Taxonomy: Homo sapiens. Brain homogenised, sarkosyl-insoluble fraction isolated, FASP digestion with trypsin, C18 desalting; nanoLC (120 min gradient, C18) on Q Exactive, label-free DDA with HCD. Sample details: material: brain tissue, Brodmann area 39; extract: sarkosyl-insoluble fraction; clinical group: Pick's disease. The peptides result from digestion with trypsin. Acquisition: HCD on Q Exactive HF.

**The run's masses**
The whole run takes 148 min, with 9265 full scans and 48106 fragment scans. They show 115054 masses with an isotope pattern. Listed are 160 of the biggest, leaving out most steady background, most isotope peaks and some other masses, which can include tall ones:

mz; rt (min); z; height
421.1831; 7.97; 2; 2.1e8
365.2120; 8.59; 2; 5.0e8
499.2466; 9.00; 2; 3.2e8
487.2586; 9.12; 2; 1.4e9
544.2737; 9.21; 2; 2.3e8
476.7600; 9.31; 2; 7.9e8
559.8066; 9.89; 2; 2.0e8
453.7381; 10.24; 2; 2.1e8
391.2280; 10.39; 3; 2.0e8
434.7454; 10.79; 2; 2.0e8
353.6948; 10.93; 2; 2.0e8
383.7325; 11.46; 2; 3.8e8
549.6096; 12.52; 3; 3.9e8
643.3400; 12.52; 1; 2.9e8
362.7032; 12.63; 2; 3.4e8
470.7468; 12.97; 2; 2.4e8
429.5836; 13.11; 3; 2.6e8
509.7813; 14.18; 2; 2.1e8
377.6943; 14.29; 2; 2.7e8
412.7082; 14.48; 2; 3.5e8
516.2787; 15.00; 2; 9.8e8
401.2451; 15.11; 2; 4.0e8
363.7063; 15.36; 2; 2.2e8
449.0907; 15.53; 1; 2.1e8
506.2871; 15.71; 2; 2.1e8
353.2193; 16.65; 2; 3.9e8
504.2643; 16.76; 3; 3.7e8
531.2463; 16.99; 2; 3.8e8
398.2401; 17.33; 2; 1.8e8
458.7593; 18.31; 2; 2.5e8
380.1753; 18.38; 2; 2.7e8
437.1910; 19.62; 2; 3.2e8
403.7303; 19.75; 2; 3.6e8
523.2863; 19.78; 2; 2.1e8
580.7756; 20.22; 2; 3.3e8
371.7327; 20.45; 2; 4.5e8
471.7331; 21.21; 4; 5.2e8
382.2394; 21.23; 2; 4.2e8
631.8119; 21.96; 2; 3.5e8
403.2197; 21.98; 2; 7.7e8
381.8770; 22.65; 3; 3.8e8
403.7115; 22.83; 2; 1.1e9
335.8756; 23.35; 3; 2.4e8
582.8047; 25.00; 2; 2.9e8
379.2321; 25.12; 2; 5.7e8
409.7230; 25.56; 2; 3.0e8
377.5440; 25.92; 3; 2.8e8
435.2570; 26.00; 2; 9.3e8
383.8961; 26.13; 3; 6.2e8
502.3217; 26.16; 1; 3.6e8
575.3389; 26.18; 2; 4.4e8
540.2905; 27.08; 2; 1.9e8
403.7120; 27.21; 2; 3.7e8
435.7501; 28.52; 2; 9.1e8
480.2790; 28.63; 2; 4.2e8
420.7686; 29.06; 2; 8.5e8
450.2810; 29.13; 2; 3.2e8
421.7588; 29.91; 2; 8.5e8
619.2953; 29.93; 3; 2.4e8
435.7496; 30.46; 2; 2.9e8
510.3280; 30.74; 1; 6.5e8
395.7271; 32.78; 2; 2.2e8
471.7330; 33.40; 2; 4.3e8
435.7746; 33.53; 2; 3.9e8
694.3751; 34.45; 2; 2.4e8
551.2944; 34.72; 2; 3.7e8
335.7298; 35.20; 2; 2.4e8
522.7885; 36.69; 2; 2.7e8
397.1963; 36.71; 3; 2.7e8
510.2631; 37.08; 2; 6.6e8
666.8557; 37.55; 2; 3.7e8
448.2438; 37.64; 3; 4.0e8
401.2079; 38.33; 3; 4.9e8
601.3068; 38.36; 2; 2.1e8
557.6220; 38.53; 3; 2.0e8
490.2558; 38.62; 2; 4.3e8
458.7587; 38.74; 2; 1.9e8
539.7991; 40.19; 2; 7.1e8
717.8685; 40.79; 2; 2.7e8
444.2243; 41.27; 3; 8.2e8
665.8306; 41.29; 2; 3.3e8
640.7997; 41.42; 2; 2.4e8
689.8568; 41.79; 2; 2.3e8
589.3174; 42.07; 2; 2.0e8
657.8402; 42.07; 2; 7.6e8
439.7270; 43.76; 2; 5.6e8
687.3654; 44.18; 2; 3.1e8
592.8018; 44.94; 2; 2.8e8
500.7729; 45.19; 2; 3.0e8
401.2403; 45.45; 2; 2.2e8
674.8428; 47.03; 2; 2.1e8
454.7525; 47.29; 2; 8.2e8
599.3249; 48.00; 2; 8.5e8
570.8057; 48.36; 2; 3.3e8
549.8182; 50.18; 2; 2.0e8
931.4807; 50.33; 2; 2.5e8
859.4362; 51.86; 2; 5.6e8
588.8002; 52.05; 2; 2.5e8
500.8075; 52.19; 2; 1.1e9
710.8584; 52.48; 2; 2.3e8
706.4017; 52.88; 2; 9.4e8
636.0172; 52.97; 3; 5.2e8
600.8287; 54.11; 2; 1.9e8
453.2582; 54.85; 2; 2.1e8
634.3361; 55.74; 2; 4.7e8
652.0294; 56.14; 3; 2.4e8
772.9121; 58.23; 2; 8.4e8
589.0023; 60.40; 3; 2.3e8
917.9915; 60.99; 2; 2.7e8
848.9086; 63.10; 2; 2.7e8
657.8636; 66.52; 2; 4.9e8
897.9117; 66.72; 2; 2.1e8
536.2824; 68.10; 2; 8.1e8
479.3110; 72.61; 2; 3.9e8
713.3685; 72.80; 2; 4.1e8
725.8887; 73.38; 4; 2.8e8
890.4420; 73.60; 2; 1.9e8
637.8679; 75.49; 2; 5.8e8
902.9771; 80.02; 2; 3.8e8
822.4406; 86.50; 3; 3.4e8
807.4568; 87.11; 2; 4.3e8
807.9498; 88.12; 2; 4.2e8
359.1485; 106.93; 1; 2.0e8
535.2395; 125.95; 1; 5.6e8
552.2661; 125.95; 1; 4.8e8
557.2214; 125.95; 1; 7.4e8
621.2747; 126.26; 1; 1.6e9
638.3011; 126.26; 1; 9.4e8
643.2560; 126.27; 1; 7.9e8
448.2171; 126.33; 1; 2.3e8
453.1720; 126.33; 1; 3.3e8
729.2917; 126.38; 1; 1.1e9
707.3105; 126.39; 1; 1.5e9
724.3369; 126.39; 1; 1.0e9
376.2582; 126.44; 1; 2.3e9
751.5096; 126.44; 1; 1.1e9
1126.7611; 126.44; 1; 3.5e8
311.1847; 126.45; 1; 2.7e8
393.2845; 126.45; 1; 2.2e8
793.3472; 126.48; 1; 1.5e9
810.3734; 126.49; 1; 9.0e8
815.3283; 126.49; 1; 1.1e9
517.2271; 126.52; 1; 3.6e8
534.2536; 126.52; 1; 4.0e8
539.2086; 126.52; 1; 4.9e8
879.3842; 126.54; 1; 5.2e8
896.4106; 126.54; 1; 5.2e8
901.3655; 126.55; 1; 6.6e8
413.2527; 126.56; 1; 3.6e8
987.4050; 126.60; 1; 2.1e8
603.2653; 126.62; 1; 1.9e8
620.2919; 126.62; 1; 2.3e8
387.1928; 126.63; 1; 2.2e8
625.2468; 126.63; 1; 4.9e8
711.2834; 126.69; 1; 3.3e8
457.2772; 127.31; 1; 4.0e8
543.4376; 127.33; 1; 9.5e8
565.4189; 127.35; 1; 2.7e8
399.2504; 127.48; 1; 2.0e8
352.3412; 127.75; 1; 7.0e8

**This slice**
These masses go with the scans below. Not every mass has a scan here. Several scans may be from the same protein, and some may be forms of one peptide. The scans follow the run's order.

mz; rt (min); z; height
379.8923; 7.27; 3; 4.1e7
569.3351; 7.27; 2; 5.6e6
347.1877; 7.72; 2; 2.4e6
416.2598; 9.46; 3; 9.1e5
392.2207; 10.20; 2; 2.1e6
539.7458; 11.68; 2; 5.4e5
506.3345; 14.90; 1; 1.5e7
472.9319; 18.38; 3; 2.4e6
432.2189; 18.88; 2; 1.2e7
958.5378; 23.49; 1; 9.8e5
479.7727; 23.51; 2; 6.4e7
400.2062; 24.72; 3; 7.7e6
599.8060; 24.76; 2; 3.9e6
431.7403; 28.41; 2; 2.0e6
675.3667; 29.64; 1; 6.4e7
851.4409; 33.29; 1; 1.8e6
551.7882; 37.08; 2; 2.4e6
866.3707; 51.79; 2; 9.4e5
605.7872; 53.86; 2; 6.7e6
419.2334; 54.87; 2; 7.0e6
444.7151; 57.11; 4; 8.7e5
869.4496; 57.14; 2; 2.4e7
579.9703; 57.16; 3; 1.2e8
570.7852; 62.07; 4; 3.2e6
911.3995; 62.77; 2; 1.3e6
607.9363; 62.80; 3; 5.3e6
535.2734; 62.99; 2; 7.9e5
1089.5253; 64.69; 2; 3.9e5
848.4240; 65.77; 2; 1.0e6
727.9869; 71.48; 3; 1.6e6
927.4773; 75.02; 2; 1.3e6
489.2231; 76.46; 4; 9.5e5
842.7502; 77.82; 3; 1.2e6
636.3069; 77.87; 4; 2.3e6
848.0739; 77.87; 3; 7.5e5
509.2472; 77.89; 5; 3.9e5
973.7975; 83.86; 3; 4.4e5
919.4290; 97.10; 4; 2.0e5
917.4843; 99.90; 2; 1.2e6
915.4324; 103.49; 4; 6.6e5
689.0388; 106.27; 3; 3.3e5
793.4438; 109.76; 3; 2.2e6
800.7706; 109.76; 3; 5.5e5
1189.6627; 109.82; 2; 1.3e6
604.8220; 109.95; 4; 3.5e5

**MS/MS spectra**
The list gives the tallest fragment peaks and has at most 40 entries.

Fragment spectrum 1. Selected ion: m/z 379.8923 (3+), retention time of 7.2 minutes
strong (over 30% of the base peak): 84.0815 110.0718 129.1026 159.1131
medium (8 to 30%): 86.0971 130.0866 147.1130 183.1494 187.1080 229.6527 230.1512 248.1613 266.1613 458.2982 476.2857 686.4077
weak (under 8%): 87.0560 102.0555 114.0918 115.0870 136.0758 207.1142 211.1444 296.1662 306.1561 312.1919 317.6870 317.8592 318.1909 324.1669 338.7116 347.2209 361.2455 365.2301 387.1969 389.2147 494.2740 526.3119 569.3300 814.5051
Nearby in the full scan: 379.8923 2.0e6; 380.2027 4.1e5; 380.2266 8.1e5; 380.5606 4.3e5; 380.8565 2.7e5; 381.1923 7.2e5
Fragment matches:
  84.0815 imm(K-NH3)
  86.0971 imm(L/I)
  102.0555 imm(E)
  110.0718 imm(H)
  129.1026 y(1)-H2O
  130.0866 y(1)-NH3
  147.1130 y(1)
  159.1131 a(2)
  183.1494 int. PI-CO
  187.1080 b(2)
  211.1444 int. PI
  229.6527 y(4) 2+
  230.1512 y(2)-H2O
  248.1613 y(2)
  266.1613 int. HK
  306.1561 b(3)-H2O
  312.1919 int. PIT
  317.8592 y(8) 3+
  324.1669 b(3)
  361.2455 y(3)
  365.2301 int. VHK
  389.2147 b(7) 2+
  458.2982 y(4)
  476.2857 y(8) 2+
  494.2740 int. HKVE
  569.3300 y(5)-H2O
  686.4077 y(6)
  814.5051 y(7)
Shortlist:
1) SVHKVEPITK - 99%

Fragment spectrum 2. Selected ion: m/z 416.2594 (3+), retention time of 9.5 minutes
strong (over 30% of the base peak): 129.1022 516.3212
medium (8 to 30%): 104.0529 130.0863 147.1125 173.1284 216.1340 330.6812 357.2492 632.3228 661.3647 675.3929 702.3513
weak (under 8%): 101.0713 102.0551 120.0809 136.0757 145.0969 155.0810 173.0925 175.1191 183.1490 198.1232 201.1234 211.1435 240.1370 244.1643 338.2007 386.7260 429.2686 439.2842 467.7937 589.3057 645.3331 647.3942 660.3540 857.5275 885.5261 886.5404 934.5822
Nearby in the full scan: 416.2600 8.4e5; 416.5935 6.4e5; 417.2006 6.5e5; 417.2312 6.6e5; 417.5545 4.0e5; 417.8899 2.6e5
Fragment matches:
  129.1022 y(1)-H2O
  130.0863 y(1)-NH3
  147.1125 y(1)
  198.1232 b(2)-H2O
  216.1340 b(2)
  357.2492 y(3)
  439.2842 y(8) 2+
  467.7937 y(9) 2+
  516.3212 y(10) 2+
  934.5822 y(9)
Shortlist:
1) SKPGPARPVPLK - 90%

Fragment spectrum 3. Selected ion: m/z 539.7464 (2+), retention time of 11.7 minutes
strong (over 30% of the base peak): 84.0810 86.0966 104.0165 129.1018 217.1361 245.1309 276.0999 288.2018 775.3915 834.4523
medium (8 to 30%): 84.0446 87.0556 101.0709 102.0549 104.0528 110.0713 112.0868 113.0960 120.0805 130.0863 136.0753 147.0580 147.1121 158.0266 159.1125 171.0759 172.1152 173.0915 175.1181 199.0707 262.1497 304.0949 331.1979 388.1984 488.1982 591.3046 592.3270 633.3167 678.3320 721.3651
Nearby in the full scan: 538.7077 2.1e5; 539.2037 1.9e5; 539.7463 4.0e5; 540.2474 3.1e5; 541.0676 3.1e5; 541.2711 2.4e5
Fragment matches:
  84.0446 imm(E-H2O)
  86.0966 imm(L/I)
  102.0549 imm(E)
  112.0868 imm(R-NH3)
  147.0580 a(1)
  175.1181 y(1)
  276.0999 a(2)
  288.2018 y(2)
  304.0949 b(2)
  388.1984 y(7) 2+
  488.1982 int. PSSTD
  591.3046 y(5)
  678.3320 y(6)
  775.3915 y(7)
Shortlist:
1) C[+71.0371]EPSSTDLR - 99%

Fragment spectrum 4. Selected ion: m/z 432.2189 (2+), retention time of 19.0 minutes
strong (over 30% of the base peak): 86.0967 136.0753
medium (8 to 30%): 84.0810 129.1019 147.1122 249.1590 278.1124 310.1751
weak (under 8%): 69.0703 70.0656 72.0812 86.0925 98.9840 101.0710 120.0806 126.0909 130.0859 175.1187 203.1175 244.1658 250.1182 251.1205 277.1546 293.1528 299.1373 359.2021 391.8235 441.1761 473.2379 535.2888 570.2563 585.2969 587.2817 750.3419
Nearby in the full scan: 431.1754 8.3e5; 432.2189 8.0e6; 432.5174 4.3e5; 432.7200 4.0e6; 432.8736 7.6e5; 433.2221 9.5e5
Fragment matches:
  70.0656 imm(P)
  84.0810 imm(K-NH3)
  86.0967 imm(L/I)
  129.1019 y(1)-H2O
  130.0859 y(1)-NH3
  136.0753 imm(Y)
  147.1122 y(1)
  244.1658 y(2)
  249.1590 a(2)
  277.1546 b(2)
  441.1761 int. MPDP
  570.2563 y(5)-NH3
  587.2817 y(5)
  750.3419 y(6)
Shortlist:
1) LYMPDPK - 55%
2) none of these - 45%

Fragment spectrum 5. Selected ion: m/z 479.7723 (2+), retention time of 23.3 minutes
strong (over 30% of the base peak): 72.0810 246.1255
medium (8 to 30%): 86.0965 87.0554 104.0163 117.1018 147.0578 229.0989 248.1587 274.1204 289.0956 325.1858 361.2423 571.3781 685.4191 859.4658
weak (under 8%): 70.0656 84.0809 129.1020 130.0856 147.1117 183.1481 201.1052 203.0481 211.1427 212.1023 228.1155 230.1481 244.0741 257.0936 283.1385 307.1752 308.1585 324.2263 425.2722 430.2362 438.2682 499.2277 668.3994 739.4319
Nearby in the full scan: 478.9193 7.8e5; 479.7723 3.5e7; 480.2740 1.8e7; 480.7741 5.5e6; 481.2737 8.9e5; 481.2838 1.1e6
Fragment matches:
  70.0656 imm(P)
  72.0810 imm(V)
  84.0809 imm(K-NH3)
  86.0965 imm(L/I)
  87.0554 imm(N)
  129.1020 y(1)-H2O
  130.0856 y(1)-NH3
  147.1117 y(1)
  183.1481 int. PI-CO
  211.1427 int. PI
  212.1023 int. NP
  230.1481 y(2)-H2O
  246.1255 a(2)
  248.1587 y(2)
  274.1204 b(2)
  289.0956 int. C[+71.0371]N
  324.2263 int. PII
  325.1858 int. NPI
  361.2423 y(3)
  425.2722 int. PIIT
  430.2362 y(7) 2+
  438.2682 int. NPII
  499.2277 int. C[+71.0371]NPI
  571.3781 y(5)
  668.3994 y(6)-NH3
  685.4191 y(6)
  859.4658 y(7)
Shortlist:
1) VC[+71.0371]NPIITK - 99%

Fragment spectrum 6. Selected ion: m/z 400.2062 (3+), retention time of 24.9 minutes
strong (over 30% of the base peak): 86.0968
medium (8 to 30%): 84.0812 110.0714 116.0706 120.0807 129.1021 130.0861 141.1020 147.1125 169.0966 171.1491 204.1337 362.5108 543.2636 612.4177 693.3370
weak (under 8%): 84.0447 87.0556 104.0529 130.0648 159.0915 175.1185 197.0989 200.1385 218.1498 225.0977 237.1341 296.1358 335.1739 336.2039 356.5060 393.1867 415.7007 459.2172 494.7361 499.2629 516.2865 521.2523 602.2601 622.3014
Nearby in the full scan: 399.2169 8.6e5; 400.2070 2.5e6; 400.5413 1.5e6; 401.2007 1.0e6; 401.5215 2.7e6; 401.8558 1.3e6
Fragment matches:
  84.0812 imm(K-NH3)
  86.0968 imm(L/I)
  104.0529 imm(M)
  110.0714 imm(H)
  129.1021 y(1)-H2O
  130.0861 y(1)-NH3
  141.1020 int. PA-CO
  147.1125 y(1)
  159.0915 imm(W)
  169.0966 int. PA
  204.1337 y(2)
  225.0977 int. SH
  296.1358 int. ASH
  335.1739 y(3)
  362.5108 y(10) 3+
  393.1867 int. PASH
  415.7007 y(7) 2+
  459.2172 y(8) 2+
  494.7361 y(9) 2+
  521.2523 y(4)
  543.2636 y(10) 2+
  622.3014 y(5)
  693.3370 y(6)
Shortlist:
1) LPASHATWMGK - 99%

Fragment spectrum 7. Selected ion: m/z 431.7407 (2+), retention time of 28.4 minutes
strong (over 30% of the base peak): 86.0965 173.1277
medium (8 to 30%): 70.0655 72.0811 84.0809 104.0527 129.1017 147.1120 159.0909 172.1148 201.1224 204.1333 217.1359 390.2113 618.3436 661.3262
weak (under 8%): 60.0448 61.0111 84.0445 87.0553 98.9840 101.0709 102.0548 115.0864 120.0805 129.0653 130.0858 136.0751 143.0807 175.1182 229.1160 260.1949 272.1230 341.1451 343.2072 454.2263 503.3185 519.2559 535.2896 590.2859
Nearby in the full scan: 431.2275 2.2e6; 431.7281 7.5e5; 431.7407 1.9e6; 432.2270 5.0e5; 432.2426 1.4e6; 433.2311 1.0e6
Fragment matches:
  72.0811 imm(V)
  84.0809 imm(K-NH3)
  86.0965 imm(L/I)
  129.1017 y(1)-H2O
  130.0858 y(1)-NH3
  147.1120 y(1)
  201.1224 a(2)
  229.1160 b(2)
  535.2896 y(4)
Shortlist:
1) LDVLC[+71.0371]TK - 90%

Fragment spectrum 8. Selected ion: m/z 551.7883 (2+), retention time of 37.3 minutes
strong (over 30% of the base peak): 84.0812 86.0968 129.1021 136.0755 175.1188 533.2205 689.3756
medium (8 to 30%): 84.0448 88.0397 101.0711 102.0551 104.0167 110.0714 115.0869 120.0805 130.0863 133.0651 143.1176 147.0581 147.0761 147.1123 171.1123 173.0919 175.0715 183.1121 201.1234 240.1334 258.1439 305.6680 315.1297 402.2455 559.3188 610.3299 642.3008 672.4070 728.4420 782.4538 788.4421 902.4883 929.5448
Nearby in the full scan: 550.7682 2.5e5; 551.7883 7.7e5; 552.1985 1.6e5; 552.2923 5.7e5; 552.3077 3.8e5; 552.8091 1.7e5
Fragment matches:
  84.0448 imm(Q-NH3)
  86.0968 imm(L/I)
  88.0397 imm(D)
  101.0711 imm(Q)
  175.1188 y(1)
  315.1297 b(3)
  402.2455 y(3)
  689.3756 y(5)
  788.4421 y(6)
Shortlist:
1) ADQVC[+71.0371]INLR - 99%

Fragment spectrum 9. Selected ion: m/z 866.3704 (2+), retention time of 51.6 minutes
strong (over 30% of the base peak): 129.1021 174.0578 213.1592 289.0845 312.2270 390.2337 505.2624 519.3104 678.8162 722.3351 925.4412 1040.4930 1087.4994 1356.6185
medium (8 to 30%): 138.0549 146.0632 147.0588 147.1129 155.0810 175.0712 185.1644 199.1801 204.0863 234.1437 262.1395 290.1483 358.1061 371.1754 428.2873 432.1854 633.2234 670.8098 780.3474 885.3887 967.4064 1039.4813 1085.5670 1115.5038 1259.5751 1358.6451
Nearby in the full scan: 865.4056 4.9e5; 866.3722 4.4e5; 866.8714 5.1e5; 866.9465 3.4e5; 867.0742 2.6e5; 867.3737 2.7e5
Fragment matches:
  129.1021 y(1)-H2O
  146.0632 a(1)
  147.1129 y(1)
  155.0810 int. PG
  174.0578 b(1)
  262.1395 y(2)
  289.0845 b(2)
  358.1061 b(3)-H2O
  390.2337 y(3)
  432.1854 int. PGYN
  505.2624 y(4)
  678.8162 y(11) 2+
  722.3351 y(12) 2+
  925.4412 y(7)
  1039.4813 y(8)
  1040.4930 y(8) M+1
  1259.5751 y(10)
  1356.6185 y(11)
Shortlist:
1) [+42.0106]-MDSPGYNC[+71.0371]FVDKDK - 99%

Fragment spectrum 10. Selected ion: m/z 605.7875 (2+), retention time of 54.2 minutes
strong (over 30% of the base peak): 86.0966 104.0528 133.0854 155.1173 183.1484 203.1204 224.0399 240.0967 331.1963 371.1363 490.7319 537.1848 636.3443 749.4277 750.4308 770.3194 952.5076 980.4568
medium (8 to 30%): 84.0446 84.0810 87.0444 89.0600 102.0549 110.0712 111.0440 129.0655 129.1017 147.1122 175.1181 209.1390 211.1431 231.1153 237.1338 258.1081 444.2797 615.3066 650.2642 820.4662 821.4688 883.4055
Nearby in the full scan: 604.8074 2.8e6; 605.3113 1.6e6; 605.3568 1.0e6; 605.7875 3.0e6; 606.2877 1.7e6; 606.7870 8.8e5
Fragment matches: none
Shortlist: unassigned

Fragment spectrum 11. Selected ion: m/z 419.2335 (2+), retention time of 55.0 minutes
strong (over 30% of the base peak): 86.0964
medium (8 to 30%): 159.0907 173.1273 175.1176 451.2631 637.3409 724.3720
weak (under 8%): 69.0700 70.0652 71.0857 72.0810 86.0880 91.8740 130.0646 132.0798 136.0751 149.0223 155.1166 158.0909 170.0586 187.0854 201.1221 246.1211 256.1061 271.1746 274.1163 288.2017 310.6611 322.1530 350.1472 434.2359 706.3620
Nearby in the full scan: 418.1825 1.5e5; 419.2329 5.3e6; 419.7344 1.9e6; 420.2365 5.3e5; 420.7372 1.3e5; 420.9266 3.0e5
Fragment matches: none
Shortlist: unidentified

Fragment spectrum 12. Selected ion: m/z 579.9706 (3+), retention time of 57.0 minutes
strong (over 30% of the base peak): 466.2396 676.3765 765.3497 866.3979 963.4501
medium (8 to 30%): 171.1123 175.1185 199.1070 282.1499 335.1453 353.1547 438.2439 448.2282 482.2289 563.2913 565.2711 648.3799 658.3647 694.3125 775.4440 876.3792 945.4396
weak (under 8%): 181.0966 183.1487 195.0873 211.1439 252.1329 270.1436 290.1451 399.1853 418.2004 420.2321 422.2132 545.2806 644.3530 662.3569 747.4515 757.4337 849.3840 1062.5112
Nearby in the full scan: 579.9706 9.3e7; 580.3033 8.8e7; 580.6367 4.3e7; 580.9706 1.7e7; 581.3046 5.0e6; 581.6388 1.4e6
Fragment matches:
  171.1123 int. PT-CO
  175.1185 y(1)
  181.0966 int. PT-H2O
  183.1487 int. IP-CO
  195.0873 b(2)
  199.1070 int. PT
  211.1439 int. IP
  252.1329 int. PTA-H2O
  270.1436 int. PTA
  282.1499 b(6) 2+
  290.1451 y(2)
  335.1453 b(4)-H2O
  353.1547 b(4)
  399.1853 int. PTAE
  418.2004 y(3)
  438.2439 a(5)
  448.2282 b(5)-H2O
  466.2396 b(5)
  482.2289 y(8) 2+
  545.2806 b(6)-H2O
  563.2913 b(6)
  565.2711 y(4)
  648.3799 a(7)
  658.3647 b(7)-H2O
  676.3765 b(7)
  694.3125 y(5)
  747.4515 a(8)
  757.4337 b(8)-H2O
  765.3497 y(6)
  775.4440 b(8)
  866.3979 y(7)
  945.4396 y(8)-H2O
  963.4501 y(8)
  1062.5112 y(9)
Shortlist:
1) HGGTIPIVPTAEFQDR - 99%

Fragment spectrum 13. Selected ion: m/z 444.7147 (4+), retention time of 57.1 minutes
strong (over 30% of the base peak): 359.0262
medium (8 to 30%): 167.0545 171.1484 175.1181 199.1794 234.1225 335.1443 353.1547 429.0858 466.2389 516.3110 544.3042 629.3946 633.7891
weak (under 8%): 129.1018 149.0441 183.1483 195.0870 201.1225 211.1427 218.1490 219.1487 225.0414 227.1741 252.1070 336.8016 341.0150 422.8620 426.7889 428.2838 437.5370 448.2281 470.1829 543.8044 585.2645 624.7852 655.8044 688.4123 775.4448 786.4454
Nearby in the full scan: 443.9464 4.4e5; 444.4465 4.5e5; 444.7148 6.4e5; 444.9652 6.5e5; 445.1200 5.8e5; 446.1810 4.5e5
Fragment matches:
  175.1181 y(1)
  195.0870 b(2)
  252.1070 b(3)
  335.1443 b(4)-H2O
  353.1547 b(4)
  448.2281 b(5)-H2O
  466.2389 b(5)
  655.8044 y(11) 2+
  775.4448 b(8)
Shortlist:
1) HGGTIPIVPTAEFQDR with a calcium ion in place of two protons (+37.947 Da) (unlocalised) - 40%
2) none of these - 60%

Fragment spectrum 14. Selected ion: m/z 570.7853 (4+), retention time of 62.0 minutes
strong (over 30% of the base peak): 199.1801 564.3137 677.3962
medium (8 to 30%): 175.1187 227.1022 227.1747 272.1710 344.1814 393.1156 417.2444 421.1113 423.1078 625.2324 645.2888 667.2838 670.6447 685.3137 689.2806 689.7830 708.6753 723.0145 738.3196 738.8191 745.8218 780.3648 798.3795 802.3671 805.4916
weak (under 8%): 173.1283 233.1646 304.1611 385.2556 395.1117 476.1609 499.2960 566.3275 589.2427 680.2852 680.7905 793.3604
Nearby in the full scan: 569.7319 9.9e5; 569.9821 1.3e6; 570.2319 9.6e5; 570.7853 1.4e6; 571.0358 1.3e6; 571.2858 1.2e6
Fragment matches:
  175.1187 y(1)
  199.1801 a(2)
  227.1747 b(2)
  304.1611 y(2)
  417.2444 y(3)
  564.3137 y(4)
  677.3962 y(5)
  685.3137 y(19) 3+
  723.0145 y(20) 3+
  793.3604 b(16)-H2O 2+
  802.3671 b(16) 2+
  805.4916 y(6)
Shortlist:
1) IIAEGANGPTTPEADKIFLER with a calcium ion in place of two protons (+37.947 Da) (unlocalised) - 40%
2) none of these - 60%

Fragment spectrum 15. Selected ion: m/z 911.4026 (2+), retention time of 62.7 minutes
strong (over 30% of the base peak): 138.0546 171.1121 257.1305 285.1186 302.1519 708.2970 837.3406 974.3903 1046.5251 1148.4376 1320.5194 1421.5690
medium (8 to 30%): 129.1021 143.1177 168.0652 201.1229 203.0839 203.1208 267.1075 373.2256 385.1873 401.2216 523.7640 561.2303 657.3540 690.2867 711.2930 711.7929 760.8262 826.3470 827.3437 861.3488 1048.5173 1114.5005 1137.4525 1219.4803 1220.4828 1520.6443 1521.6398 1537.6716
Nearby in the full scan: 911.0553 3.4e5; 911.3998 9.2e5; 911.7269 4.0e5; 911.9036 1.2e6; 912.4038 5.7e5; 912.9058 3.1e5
Fragment matches:
  143.1177 a(2)
  171.1121 b(2)
  201.1229 int. VT
  203.0839 int. AM
  267.1075 y(2)-H2O
  285.1186 y(2)
  302.1519 b(3)
  373.2256 a(4)
  401.2216 b(4)
  561.2303 y(4)
  690.2867 y(5)-H2O
  708.2970 y(5)
  711.2930 y(11) 2+
  711.7929 y(11) 2+ M+1
  760.8262 y(12) 2+
  826.3470 y(13) 2+
  837.3406 y(6)
  974.3903 y(7)
  1114.5005 b(10)
  1148.4376 y(8)
  1219.4803 y(9)
  1220.4828 y(9) M+1
  1320.5194 y(10)
  1421.5690 y(11)
  1520.6443 y(12)
  1521.6398 y(12) M+1
  1537.6716 b(13)
Shortlist:
1) VAMVTTAC[+71.0371]HEFFEHE - 99%

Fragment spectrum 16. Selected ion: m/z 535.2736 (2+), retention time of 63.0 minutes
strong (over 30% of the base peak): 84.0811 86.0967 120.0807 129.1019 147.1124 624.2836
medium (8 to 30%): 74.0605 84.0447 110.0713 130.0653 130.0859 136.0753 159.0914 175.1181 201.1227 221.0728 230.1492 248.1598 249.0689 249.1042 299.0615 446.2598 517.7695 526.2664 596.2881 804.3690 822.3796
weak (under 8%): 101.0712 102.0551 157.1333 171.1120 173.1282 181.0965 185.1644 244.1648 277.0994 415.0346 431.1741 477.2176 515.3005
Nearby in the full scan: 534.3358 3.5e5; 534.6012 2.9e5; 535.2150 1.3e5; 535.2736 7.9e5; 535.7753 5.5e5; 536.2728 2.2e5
Fragment matches: none
Shortlist: unknown

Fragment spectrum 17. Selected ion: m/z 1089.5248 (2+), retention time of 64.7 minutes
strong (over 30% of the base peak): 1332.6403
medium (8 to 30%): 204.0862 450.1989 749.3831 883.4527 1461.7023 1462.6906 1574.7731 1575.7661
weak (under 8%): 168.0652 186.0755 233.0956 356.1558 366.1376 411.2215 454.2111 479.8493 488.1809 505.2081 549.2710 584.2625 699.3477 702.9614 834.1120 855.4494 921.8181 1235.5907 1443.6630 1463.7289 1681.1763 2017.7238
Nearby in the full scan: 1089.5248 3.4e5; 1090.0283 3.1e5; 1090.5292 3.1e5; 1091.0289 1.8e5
Fragment matches:
  233.0956 b(2)
  356.1558 int. PGNS
  450.1989 y(3)
  488.1809 b(5)-NH3
  505.2081 b(5)
  549.2710 y(4)
  699.3477 b(7)-H2O
  749.3831 y(6)
  1235.5907 y(11)
  1332.6403 y(12)
  1443.6630 y(13)-H2O
  1461.7023 y(13)
  1574.7731 y(14)
  1575.7661 y(14) M+1
Shortlist:
1) MTANSVLEPGNSEVSLVC[+71.0371]EK - 90%

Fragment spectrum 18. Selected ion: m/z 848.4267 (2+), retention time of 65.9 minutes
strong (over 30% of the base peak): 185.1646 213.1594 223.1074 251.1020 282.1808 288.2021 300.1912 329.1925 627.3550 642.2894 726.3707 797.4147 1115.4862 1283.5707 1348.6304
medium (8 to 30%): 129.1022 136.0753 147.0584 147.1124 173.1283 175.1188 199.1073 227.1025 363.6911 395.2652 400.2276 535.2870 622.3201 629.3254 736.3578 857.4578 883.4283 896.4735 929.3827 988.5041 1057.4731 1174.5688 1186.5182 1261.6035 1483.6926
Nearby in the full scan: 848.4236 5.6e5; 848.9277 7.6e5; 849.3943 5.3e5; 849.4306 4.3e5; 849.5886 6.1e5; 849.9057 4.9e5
Fragment matches:
  129.1022 y(1)-H2O
  136.0753 imm(Y)
  147.1124 y(1)
  185.1646 a(2)
  199.1073 int. PE-CO
  213.1594 b(2)
  227.1025 int. PE
  282.1808 b(3)-H2O
  300.1912 b(3)
  395.2652 b(4)-H2O
  535.2870 y(5)
  622.3201 y(6)
  642.2894 y(11) 2+
  736.3578 y(7)
  883.4283 y(8)
  1057.4731 y(9)
  1186.5182 y(10)
  1283.5707 y(11)
  1483.6926 y(13)
Shortlist:
1) IVSLPEC[+71.0371]FNSPYGAK - 99%
Probably co-isolated: SYVSSGEMMVGGLAPGR (2+), giving y(1) 175.1188, b(2) 251.1020, y(3) 329.1925, y(4) 400.2276, y(7) 627.3550, y(10) 988.5041, y(12) 1174.5688, y(13) 1261.6035, y(14) 1348.6304

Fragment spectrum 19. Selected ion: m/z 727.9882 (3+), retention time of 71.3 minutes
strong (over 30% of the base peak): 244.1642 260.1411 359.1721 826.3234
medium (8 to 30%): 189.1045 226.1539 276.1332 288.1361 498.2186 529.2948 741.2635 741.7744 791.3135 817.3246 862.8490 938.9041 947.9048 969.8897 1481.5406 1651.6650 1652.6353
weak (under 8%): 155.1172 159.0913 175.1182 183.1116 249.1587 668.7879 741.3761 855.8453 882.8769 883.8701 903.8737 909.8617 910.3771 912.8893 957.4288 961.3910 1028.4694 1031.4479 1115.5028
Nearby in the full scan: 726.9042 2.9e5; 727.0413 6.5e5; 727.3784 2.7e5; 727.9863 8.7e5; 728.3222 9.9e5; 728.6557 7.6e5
Fragment matches:
  159.0913 imm(W)
  226.1539 y(2)-H2O
  244.1642 y(2)
  260.1411 a(2)
  288.1361 b(2)
  359.1721 b(3)
  498.2186 int. PDGID
  529.2948 y(5)
  741.3761 y(7)
  862.8490 y(16) 2+
  903.8737 y(17)-NH3 2+
  938.9041 y(18)-H2O 2+
  947.9048 y(18) 2+
Shortlist:
1) C[+71.0371]IAVGESDGSIWNPDGIDPK + a potassium ion in place of a proton (+37.956 Da) (site open) - 40%
2) none of these - 60%

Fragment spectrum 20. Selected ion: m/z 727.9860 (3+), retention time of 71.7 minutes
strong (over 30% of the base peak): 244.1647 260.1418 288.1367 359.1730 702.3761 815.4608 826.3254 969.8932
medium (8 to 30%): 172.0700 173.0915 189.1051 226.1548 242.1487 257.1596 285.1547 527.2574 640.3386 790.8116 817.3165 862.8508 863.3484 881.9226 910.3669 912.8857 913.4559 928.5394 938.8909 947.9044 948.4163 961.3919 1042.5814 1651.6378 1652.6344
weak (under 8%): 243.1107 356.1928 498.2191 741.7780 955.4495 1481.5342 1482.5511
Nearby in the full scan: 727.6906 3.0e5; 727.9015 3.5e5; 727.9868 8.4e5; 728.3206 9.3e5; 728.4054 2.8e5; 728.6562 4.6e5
Fragment matches:
  226.1548 y(2)-H2O
  244.1647 y(2)
  260.1418 a(2)
  288.1367 b(2)
  359.1730 b(3)
  498.2191 int. PDGID
  862.8508 y(16) 2+
  863.3484 y(16) 2+ M+1
  947.9044 y(18) 2+
Shortlist:
1) C[+71.0371]IAVGESDGSIWNPDGIDPK with a calcium ion in place of two protons (+37.947 Da); the site is not settled - 40%
2) none of these - 60%

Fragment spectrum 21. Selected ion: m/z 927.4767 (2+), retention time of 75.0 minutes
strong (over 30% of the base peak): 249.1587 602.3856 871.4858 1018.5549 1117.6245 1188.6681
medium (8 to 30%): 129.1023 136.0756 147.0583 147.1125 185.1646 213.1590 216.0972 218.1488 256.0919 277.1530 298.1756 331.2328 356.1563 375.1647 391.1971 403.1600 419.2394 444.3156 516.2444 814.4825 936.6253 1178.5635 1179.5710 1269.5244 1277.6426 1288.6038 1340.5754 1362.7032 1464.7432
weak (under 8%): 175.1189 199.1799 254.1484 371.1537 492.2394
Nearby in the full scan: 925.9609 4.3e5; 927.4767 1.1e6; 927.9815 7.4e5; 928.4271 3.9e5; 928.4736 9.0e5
Fragment matches:
  129.1023 y(1)-H2O
  136.0756 imm(Y)
  147.1125 y(1)
  216.0972 int. NT
  218.1488 y(2)
  249.1587 a(2)
  277.1530 b(2)
  331.2328 y(3)
  371.1537 int. PDGT
  391.1971 b(3)
  444.3156 y(4)
  492.2394 b(4)
  602.3856 y(6)
  871.4858 y(9)
  1018.5549 y(10)
  1117.6245 y(11)
  1188.6681 y(12)
  1362.7032 y(13)
Shortlist:
1) LYNTC[+71.0371]AVFGPDGTLLAK - 99%

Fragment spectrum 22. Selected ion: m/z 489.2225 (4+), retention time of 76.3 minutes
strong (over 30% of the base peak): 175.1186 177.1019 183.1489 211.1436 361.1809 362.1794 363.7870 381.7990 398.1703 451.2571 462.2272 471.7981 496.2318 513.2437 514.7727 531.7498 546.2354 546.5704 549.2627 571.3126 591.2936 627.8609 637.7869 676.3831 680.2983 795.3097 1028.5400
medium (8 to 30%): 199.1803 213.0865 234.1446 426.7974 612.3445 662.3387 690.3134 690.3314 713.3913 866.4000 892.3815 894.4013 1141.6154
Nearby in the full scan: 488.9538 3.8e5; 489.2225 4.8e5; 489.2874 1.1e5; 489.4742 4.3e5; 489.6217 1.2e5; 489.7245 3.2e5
Fragment matches:
  175.1186 y(1)
  177.1019 a(2)
  361.1809 y(3)
  398.1703 y(7) 2+
  462.2272 y(4)
  549.2627 y(5)
  680.2983 y(6)
  866.4000 y(17)-H2O 2+
  892.3815 y(8)
  894.4013 b(9)
Shortlist:
1) GFIGPGIDVPAPDMSTGER with a calcium ion in place of two protons (+37.947 Da); the site is not settled - 40%
2) none of these - 60%

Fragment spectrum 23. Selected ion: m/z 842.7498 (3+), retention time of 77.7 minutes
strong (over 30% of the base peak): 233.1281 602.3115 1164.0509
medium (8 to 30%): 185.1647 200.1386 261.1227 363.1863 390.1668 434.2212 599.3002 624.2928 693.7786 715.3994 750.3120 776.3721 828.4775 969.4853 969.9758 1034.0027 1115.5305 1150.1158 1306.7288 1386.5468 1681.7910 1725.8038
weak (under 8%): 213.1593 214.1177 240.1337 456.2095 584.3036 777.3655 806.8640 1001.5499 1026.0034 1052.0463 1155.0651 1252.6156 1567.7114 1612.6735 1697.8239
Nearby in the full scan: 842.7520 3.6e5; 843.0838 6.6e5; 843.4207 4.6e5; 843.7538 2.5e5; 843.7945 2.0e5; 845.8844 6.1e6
Fragment matches:
  200.1386 b(2)
  233.1281 int. PY-CO
  240.1337 int. PAA
  261.1227 int. PY
  363.1863 y(3)
  390.1668 int. PYE
  434.2212 y(4)
  456.2095 int. PAASE
  584.3036 y(6)-H2O
  602.3115 y(6)
  715.3994 y(7)
  776.3721 y(21) 3+
  828.4775 y(8)
  969.4853 y(18) 2+
  1034.0027 y(19) 2+
  1115.5305 y(20) 2+
  1155.0651 y(21)-H2O 2+
  1164.0509 y(21) 2+
  1252.6156 y(11)
  1567.7114 y(14)
Shortlist:
1) AKPYEGSILEADC[+71.0371]DILIPAASEK with a sodium ion in place of a proton (+21.982 Da); the site is not settled - 90%

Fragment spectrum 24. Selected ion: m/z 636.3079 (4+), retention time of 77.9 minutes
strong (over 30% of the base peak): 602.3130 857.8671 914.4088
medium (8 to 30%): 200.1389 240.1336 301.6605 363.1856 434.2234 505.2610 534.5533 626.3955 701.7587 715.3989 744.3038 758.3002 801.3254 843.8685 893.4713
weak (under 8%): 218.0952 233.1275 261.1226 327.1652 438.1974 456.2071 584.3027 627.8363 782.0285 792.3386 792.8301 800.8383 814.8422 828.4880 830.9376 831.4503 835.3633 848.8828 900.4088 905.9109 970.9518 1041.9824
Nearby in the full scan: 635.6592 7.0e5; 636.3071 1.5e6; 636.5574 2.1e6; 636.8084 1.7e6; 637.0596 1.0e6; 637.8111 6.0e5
Compared with scan 23, the neutral mass is about 15.97 Da heavier. Recurring here: scan 23's b(2), y(3), y(4), y(6), y(7) and y(8). Moved by the same mass, divided by the ion's charge: that scan's y(19) 2+ to 1041.9824.
Fragment matches:
  200.1389 b(2)
  233.1275 int. PY-CO
  240.1336 int. PAA
  261.1226 int. PY
  301.6605 y(6) 2+
  327.1652 int. PAAS
  363.1856 y(3)
  434.2234 y(4)
  456.2071 int. PAASE
  505.2610 y(5)
  584.3027 y(6)-H2O
  602.3130 y(6)
  715.3989 y(7)
  801.3254 b(14) 2+
  828.4880 y(8)
  848.8828 y(15) 2+
  857.8671 b(15) 2+
  914.4088 b(16) 2+
  970.9518 b(17) 2+
  1041.9824 y(19) 2+
Shortlist:
1) AKPYEGSILEADC[+71.0371]DILIPAASEK with a calcium ion in place of two protons (+37.947 Da) (unlocalised) - 90%

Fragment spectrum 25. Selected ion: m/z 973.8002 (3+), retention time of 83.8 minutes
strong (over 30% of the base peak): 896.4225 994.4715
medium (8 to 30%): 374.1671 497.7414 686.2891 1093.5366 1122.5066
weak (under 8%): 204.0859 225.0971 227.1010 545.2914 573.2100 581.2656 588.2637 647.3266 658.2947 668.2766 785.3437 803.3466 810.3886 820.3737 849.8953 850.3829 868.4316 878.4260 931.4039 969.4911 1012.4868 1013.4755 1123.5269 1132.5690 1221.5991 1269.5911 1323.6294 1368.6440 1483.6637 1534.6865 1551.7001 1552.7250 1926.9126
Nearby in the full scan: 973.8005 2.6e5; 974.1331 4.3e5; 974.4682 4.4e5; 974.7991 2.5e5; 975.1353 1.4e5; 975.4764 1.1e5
Fragment matches:
  225.0971 b(2)
  227.1010 int. PE
  374.1671 int. PEF
  497.7414 y(8) 2+
  573.2100 b(5)
  588.2637 int. PEFVD
  647.3266 y(5)
  658.2947 a(6)
  668.2766 b(6)-H2O
  686.2891 b(6)
  810.3886 y(6)
  849.8953 b(15) 2+
  868.4316 a(8)
  878.4260 b(8)-H2O
  896.4225 b(8)
  994.4715 y(8)
  1012.4868 y(17) 2+
  1093.5366 y(9)
  1122.5066 b(10)
  1221.5991 y(10)
  1269.5911 b(11)
  1368.6440 b(12)
  1483.6637 b(13)
  1534.6865 y(13)-NH3
  1551.7001 y(13)
  1926.9126 y(16)
Shortlist:
1) HSSSC[+71.0371]LPLPEFVDNTQVPSYC[+71.0371]LNAR - 99%

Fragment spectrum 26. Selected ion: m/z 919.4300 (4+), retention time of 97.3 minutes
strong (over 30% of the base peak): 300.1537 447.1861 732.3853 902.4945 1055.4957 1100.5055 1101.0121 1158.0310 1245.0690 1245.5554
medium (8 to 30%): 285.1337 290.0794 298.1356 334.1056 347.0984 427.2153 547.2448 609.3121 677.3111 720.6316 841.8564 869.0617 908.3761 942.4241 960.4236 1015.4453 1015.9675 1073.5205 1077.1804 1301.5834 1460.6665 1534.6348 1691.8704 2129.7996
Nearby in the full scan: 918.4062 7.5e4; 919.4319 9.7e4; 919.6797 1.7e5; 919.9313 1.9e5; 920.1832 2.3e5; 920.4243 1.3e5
Fragment matches:
  285.1337 int. FH
  290.0794 int. C[+71.0371]D
  300.1537 b(3)
  334.1056 int. GEM[+15.9949]
  347.0984 int. C[+71.0371]DG
  427.2153 int. PLTD
  447.1861 b(4)
  677.3111 y(18) 3+
  732.3853 y(7)
  902.4945 y(9)
  942.4241 b(9)-H2O
  960.4236 b(9)
  1015.4453 y(18) 2+
  1055.4957 b(10)-H2O
  1073.5205 b(10)
  1100.5055 y(20) 2+
  1101.0121 y(20) 2+ M+1
  1158.0310 y(21) 2+
  1245.0690 y(22) 2+
  1301.5834 y(23) 2+
Shortlist:
1) IGEM[+15.9949]PLTDSILC[+71.0371]DGLTDAFHNC[+71.0371]HMGITAENVAK - 90%

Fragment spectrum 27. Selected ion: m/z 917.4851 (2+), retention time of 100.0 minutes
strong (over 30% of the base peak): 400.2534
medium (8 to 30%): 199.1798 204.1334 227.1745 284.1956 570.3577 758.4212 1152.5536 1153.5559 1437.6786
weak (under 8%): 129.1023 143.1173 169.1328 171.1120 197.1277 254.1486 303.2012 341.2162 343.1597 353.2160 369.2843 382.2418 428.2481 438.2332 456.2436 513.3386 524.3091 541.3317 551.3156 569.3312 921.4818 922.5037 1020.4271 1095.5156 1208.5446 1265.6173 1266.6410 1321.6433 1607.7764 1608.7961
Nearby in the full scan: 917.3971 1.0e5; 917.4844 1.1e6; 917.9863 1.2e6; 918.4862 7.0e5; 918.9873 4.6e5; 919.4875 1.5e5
Fragment matches:
  129.1023 y(1)-H2O
  143.1173 int. LG-CO
  169.1328 int. PV-CO
  171.1120 int. LG
  197.1277 int. PV
  199.1798 a(2)
  204.1334 y(2)
  227.1745 b(2)
  254.1486 int. PVG
  284.1956 b(3)
  303.2012 y(3)
  341.2162 int. LGLG
  343.1597 int. GLGD
  382.2418 y(4)-H2O
  400.2534 y(4)
  513.3386 y(5)
  541.3317 a(6)
  551.3156 b(6)-H2O
  569.3312 b(6)
  570.3577 y(6)
  758.4212 y(8)
  921.4818 y(9)
  1095.5156 y(10)
  1152.5536 y(11)
  1153.5559 y(11) M+1
  1437.6786 y(14)
  1607.7764 y(16)
Shortlist:
1) ILGLGDLGC[+71.0371]YGMGIPVGK - 99%

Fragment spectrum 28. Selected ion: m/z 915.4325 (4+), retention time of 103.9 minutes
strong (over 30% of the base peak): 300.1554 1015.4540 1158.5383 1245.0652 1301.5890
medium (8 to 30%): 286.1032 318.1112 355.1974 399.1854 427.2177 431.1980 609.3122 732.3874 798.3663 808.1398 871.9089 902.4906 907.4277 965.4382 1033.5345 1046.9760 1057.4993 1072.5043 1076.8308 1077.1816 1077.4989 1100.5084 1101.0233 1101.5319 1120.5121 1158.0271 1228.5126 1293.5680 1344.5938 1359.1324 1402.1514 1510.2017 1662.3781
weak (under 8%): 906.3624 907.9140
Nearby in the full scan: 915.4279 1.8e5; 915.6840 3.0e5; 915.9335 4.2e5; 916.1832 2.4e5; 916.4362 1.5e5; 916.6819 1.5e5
Against scan 26, this peptide measures about 15.99 Da lighter. The peaks in common include that scan's b(3), y(7), y(9), y(18) 2+, y(20) 2+ and y(23) 2+. Moved by the same mass: scan 26's b(4) to 431.1980.
Fragment matches:
  300.1554 b(3)
  318.1112 int. GEM
  427.2177 int. PLTD
  431.1980 b(4)
  732.3874 y(7)
  798.3663 y(14) 2+
  871.9089 y(15) 2+
  902.4906 y(9)
  907.4277 y(16) 2+
  1015.4540 y(18) 2+
  1033.5345 y(10)
  1076.8308 b(29) 3+
  1100.5084 y(20) 2+
  1101.0233 b(20) 2+
  1101.5319 b(20) 2+ M+1
  1120.5121 y(30) 3+
  1158.0271 b(21) 2+
  1158.5383 b(21) 2+ M+1
  1245.0652 b(22) 2+
  1301.5890 y(23) 2+
Shortlist:
1) IGEMPLTDSILC[+71.0371]DGLTDAFHNC[+71.0371]HMGITAENVAK - 90%

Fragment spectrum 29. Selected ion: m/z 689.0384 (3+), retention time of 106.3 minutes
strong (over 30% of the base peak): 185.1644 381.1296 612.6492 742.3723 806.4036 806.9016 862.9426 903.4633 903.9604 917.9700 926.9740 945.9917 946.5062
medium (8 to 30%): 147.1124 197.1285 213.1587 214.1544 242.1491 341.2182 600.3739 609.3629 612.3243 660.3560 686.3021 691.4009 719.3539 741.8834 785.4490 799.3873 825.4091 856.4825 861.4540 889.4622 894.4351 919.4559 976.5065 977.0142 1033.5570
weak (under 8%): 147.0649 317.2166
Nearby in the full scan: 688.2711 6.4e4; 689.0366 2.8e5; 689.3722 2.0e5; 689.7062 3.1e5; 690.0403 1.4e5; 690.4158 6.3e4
Fragment matches: none
Shortlist: no confident match

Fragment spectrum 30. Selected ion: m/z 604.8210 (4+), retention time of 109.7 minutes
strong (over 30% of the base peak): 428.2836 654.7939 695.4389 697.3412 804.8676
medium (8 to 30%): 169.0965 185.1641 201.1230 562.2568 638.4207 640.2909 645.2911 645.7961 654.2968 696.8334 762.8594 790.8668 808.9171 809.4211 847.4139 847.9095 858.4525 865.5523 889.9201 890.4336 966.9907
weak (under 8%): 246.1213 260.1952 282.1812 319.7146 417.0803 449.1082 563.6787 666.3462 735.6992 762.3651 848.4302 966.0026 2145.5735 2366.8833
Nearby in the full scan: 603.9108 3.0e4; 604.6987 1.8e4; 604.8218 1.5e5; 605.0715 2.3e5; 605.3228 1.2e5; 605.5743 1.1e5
Fragment matches:
  185.1641 a(2)
  260.1952 y(2)
  282.1812 b(3)-H2O
  319.7146 y(6) 2+
  428.2836 y(4)
  638.4207 y(6)
  695.4389 y(7)
  808.9171 y(16) 2+
  858.4525 y(17) 2+
  865.5523 y(9)
  966.0026 y(19) 2+
Shortlist:
1) IVSWSQVGVEPSIMGIGPIPAIK plus a calcium ion in place of two protons (+37.947 Da), site not determined - 40%
2) none of these - 60%

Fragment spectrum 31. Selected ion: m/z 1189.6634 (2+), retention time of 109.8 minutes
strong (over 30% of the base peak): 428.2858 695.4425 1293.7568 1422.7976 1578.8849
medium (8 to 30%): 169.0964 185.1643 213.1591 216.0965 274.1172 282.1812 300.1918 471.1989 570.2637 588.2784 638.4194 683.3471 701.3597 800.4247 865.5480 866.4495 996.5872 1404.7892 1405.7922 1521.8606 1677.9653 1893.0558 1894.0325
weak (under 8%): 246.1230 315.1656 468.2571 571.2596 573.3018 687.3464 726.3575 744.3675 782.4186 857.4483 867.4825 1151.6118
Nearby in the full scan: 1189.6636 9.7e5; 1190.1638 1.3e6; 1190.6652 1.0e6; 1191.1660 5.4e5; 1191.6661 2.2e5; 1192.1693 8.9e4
Fragment matches:
  169.0964 int. PA
  185.1643 a(2)
  213.1591 b(2)
  216.0965 int. SQ
  246.1230 int. SW-CO
  274.1172 int. SW
  282.1812 b(3)-H2O
  300.1918 b(3)
  315.1656 int. SQV
  428.2858 y(4)
  468.2571 b(4)-H2O
  573.3018 b(5)
  638.4194 y(6)
  683.3471 b(6)-H2O
  695.4425 y(7)
  701.3597 b(6)
  782.4186 b(7)-H2O
  800.4247 b(7)
  857.4483 b(8)
  865.5480 y(9)
  996.5872 y(10)
  1293.7568 y(13)
  1404.7892 y(14)-H2O
  1405.7922 y(14)-H2O M+1
  1422.7976 y(14)
  1521.8606 y(15)
  1578.8849 y(16)
  1677.9653 y(17)
  1893.0558 y(19)
Shortlist:
1) IVSWSQVGVEPSIMGIGPIPAIK - 99%

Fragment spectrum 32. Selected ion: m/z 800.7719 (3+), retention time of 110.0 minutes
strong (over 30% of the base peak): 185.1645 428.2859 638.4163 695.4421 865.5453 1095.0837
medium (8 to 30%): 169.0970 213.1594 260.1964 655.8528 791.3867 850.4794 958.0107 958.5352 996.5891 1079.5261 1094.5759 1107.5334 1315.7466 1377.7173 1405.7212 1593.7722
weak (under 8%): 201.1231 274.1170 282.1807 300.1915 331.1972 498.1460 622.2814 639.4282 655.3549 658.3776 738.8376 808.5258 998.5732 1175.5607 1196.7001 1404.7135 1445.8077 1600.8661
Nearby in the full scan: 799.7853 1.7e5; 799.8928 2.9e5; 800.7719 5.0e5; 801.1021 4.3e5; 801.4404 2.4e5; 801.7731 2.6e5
Relative to scan 31, the neutral mass is about 21.98 Da heavier. Recurring here: scan 31's b(2), b(3), y(4), y(6), y(7), y(9) and y(10). Shifted by that mass: that scan's y(16) to 1600.8661.
Fragment matches:
  169.0970 int. PA
  185.1645 a(2)
  201.1231 int. SI
  213.1594 b(2)
  260.1964 y(2)
  274.1170 int. SW
  282.1807 b(3)-H2O
  300.1915 b(3)
  428.2859 y(4)
  638.4163 y(6)
  695.4421 y(7)
  808.5258 y(8)
  850.4794 y(17) 2+
  865.5453 y(9)
  958.0107 y(19) 2+
  996.5891 y(10)
  1094.5759 y(21) 2+
  1095.0837 y(21) 2+ M+1
  1107.5334 b(10)
  1196.7001 y(12)
  1404.7135 b(13)
  1405.7212 b(13) M+1
  1600.8661 y(16)
Shortlist:
1) IVSWSQVGVEPSIMGIGPIPAIK plus a sodium ion in place of a proton (+21.982 Da), site not determined - 90%

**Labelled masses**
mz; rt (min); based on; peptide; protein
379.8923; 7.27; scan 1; SVHKVEPITK; PSMA2
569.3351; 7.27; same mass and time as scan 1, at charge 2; SVHKVEPITK; PSMA2
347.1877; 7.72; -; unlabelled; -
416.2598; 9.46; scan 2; SKPGPARPVPLK; ME3
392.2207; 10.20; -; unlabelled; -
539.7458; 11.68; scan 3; C[+71.0371]EPSSTDLR; SGIP1
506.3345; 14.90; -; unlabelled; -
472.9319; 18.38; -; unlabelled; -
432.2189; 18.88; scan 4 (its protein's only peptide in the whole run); LYMPDPK (uncertain); NRG2, if the peptide is right (rests on one peptide)
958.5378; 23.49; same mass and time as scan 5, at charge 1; VC[+71.0371]NPIITK; HSPA8
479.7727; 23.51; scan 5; VC[+71.0371]NPIITK; HSPA8
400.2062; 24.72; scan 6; LPASHATWMGK; PEPD
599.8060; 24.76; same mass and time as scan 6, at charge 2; LPASHATWMGK; PEPD
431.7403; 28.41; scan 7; LDVLC[+71.0371]TK; NT5E
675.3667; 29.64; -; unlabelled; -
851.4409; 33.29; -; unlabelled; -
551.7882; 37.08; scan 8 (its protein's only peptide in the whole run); ADQVC[+71.0371]INLR; EFEMP1 (rests on one peptide)
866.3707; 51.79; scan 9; [+42.0106]-MDSPGYNC[+71.0371]FVDKDK; TBC1D24
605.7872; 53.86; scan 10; unlabelled; -
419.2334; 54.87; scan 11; unlabelled; -
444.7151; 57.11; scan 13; HGGTIPIVPTAEFQDR, carrying a calcium ion in place of two protons (+37.947 Da) at an undetermined site (only a guess); GLUD1, if the peptide is right
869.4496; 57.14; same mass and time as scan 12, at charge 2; HGGTIPIVPTAEFQDR; GLUD1
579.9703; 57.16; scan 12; HGGTIPIVPTAEFQDR; GLUD1
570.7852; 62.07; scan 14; IIAEGANGPTTPEADKIFLER, carrying a calcium ion in place of two protons (+37.947 Da) at an undetermined site (only a guess); GLUD1 (or a close relative), if the peptide is right
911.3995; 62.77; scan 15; VAMVTTAC[+71.0371]HEFFEHE; S100B
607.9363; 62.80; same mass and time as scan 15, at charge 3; VAMVTTAC[+71.0371]HEFFEHE; S100B
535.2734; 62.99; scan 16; unlabelled; -
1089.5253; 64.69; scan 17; MTANSVLEPGNSEVSLVC[+71.0371]EK; RO60
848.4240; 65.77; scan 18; IVSLPEC[+71.0371]FNSPYGAK; NIT2
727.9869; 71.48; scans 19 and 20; C[+71.0371]IAVGESDGSIWNPDGIDPK with a potassium ion in place of a proton (+37.956 Da); the site is not settled (only a guess); GLUD1 (or a close relative), if the peptide is right
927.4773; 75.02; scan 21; LYNTC[+71.0371]AVFGPDGTLLAK; NIT2
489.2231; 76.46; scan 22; GFIGPGIDVPAPDMSTGER with a calcium ion in place of two protons (+37.947 Da); the site is not settled (only a guess); GLUD1, if the peptide is right
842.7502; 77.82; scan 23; AKPYEGSILEADC[+71.0371]DILIPAASEK, carrying a sodium ion in place of a proton (+21.982 Da) at an undetermined site; GLUD1
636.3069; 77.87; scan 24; AKPYEGSILEADC[+71.0371]DILIPAASEK + a calcium ion in place of two protons (+37.947 Da) (site open); GLUD1
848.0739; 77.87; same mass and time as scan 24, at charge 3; AKPYEGSILEADC[+71.0371]DILIPAASEK with a calcium ion in place of two protons (+37.947 Da) (unlocalised); GLUD1
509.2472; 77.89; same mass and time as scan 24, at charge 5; AKPYEGSILEADC[+71.0371]DILIPAASEK, carrying a calcium ion in place of two protons (+37.947 Da) at an undetermined site; GLUD1
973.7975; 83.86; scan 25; HSSSC[+71.0371]LPLPEFVDNTQVPSYC[+71.0371]LNAR; TBC1D24
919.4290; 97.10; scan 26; IGEM[+15.9949]PLTDSILC[+71.0371]DGLTDAFHNC[+71.0371]HMGITAENVAK; ACAT2
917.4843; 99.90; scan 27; ILGLGDLGC[+71.0371]YGMGIPVGK; ME3
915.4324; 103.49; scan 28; IGEMPLTDSILC[+71.0371]DGLTDAFHNC[+71.0371]HMGITAENVAK; ACAT2
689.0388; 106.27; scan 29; unlabelled; -
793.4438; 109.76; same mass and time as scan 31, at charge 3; IVSWSQVGVEPSIMGIGPIPAIK; ACAT2
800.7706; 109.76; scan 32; IVSWSQVGVEPSIMGIGPIPAIK and a sodium ion in place of a proton (+21.982 Da), position not fixed by the fragments; ACAT2
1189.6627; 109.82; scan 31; IVSWSQVGVEPSIMGIGPIPAIK; ACAT2
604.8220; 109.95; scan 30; IVSWSQVGVEPSIMGIGPIPAIK plus a calcium ion in place of two protons (+37.947 Da), site not determined (only a guess); ACAT2, if the peptide is right

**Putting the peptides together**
- Scans 2 and 27: 2 peptides of NADP-dependent malic enzyme, mitochondrial (ME3, Q16798). These scans cover residues 36-47 and 191-208 of its 604 residues.
- Scans 9 and 25: 2 peptides of TBC1 domain family member 24 (TBC1D24, Q9ULP9). These scans cover residues 1-14 and 85-109 of its 559 residues.
- Scans 12, 23 and 24: 2 peptides of Glutamate dehydrogenase 1, mitochondrial (GLUD1, P00367). These scans cover residues 364-386 and 481-496 of its 558 residues. Scans 13, 14, 19, 20 and 22 may belong here too.
- Scans 18 and 21: 2 peptides of Omega-amidase NIT2 (NIT2, Q9NQR4). These scans cover residues 38-52 and 93-109 of its 276 residues.
- Scans 26, 28, 31 and 32: 2 peptides of Acetyl-CoA acetyltransferase, cytosolic (ACAT2, Q9BWD1). These scans cover residues 137-169 and 280-302 of its 397 residues. Scan 30 may belong here too.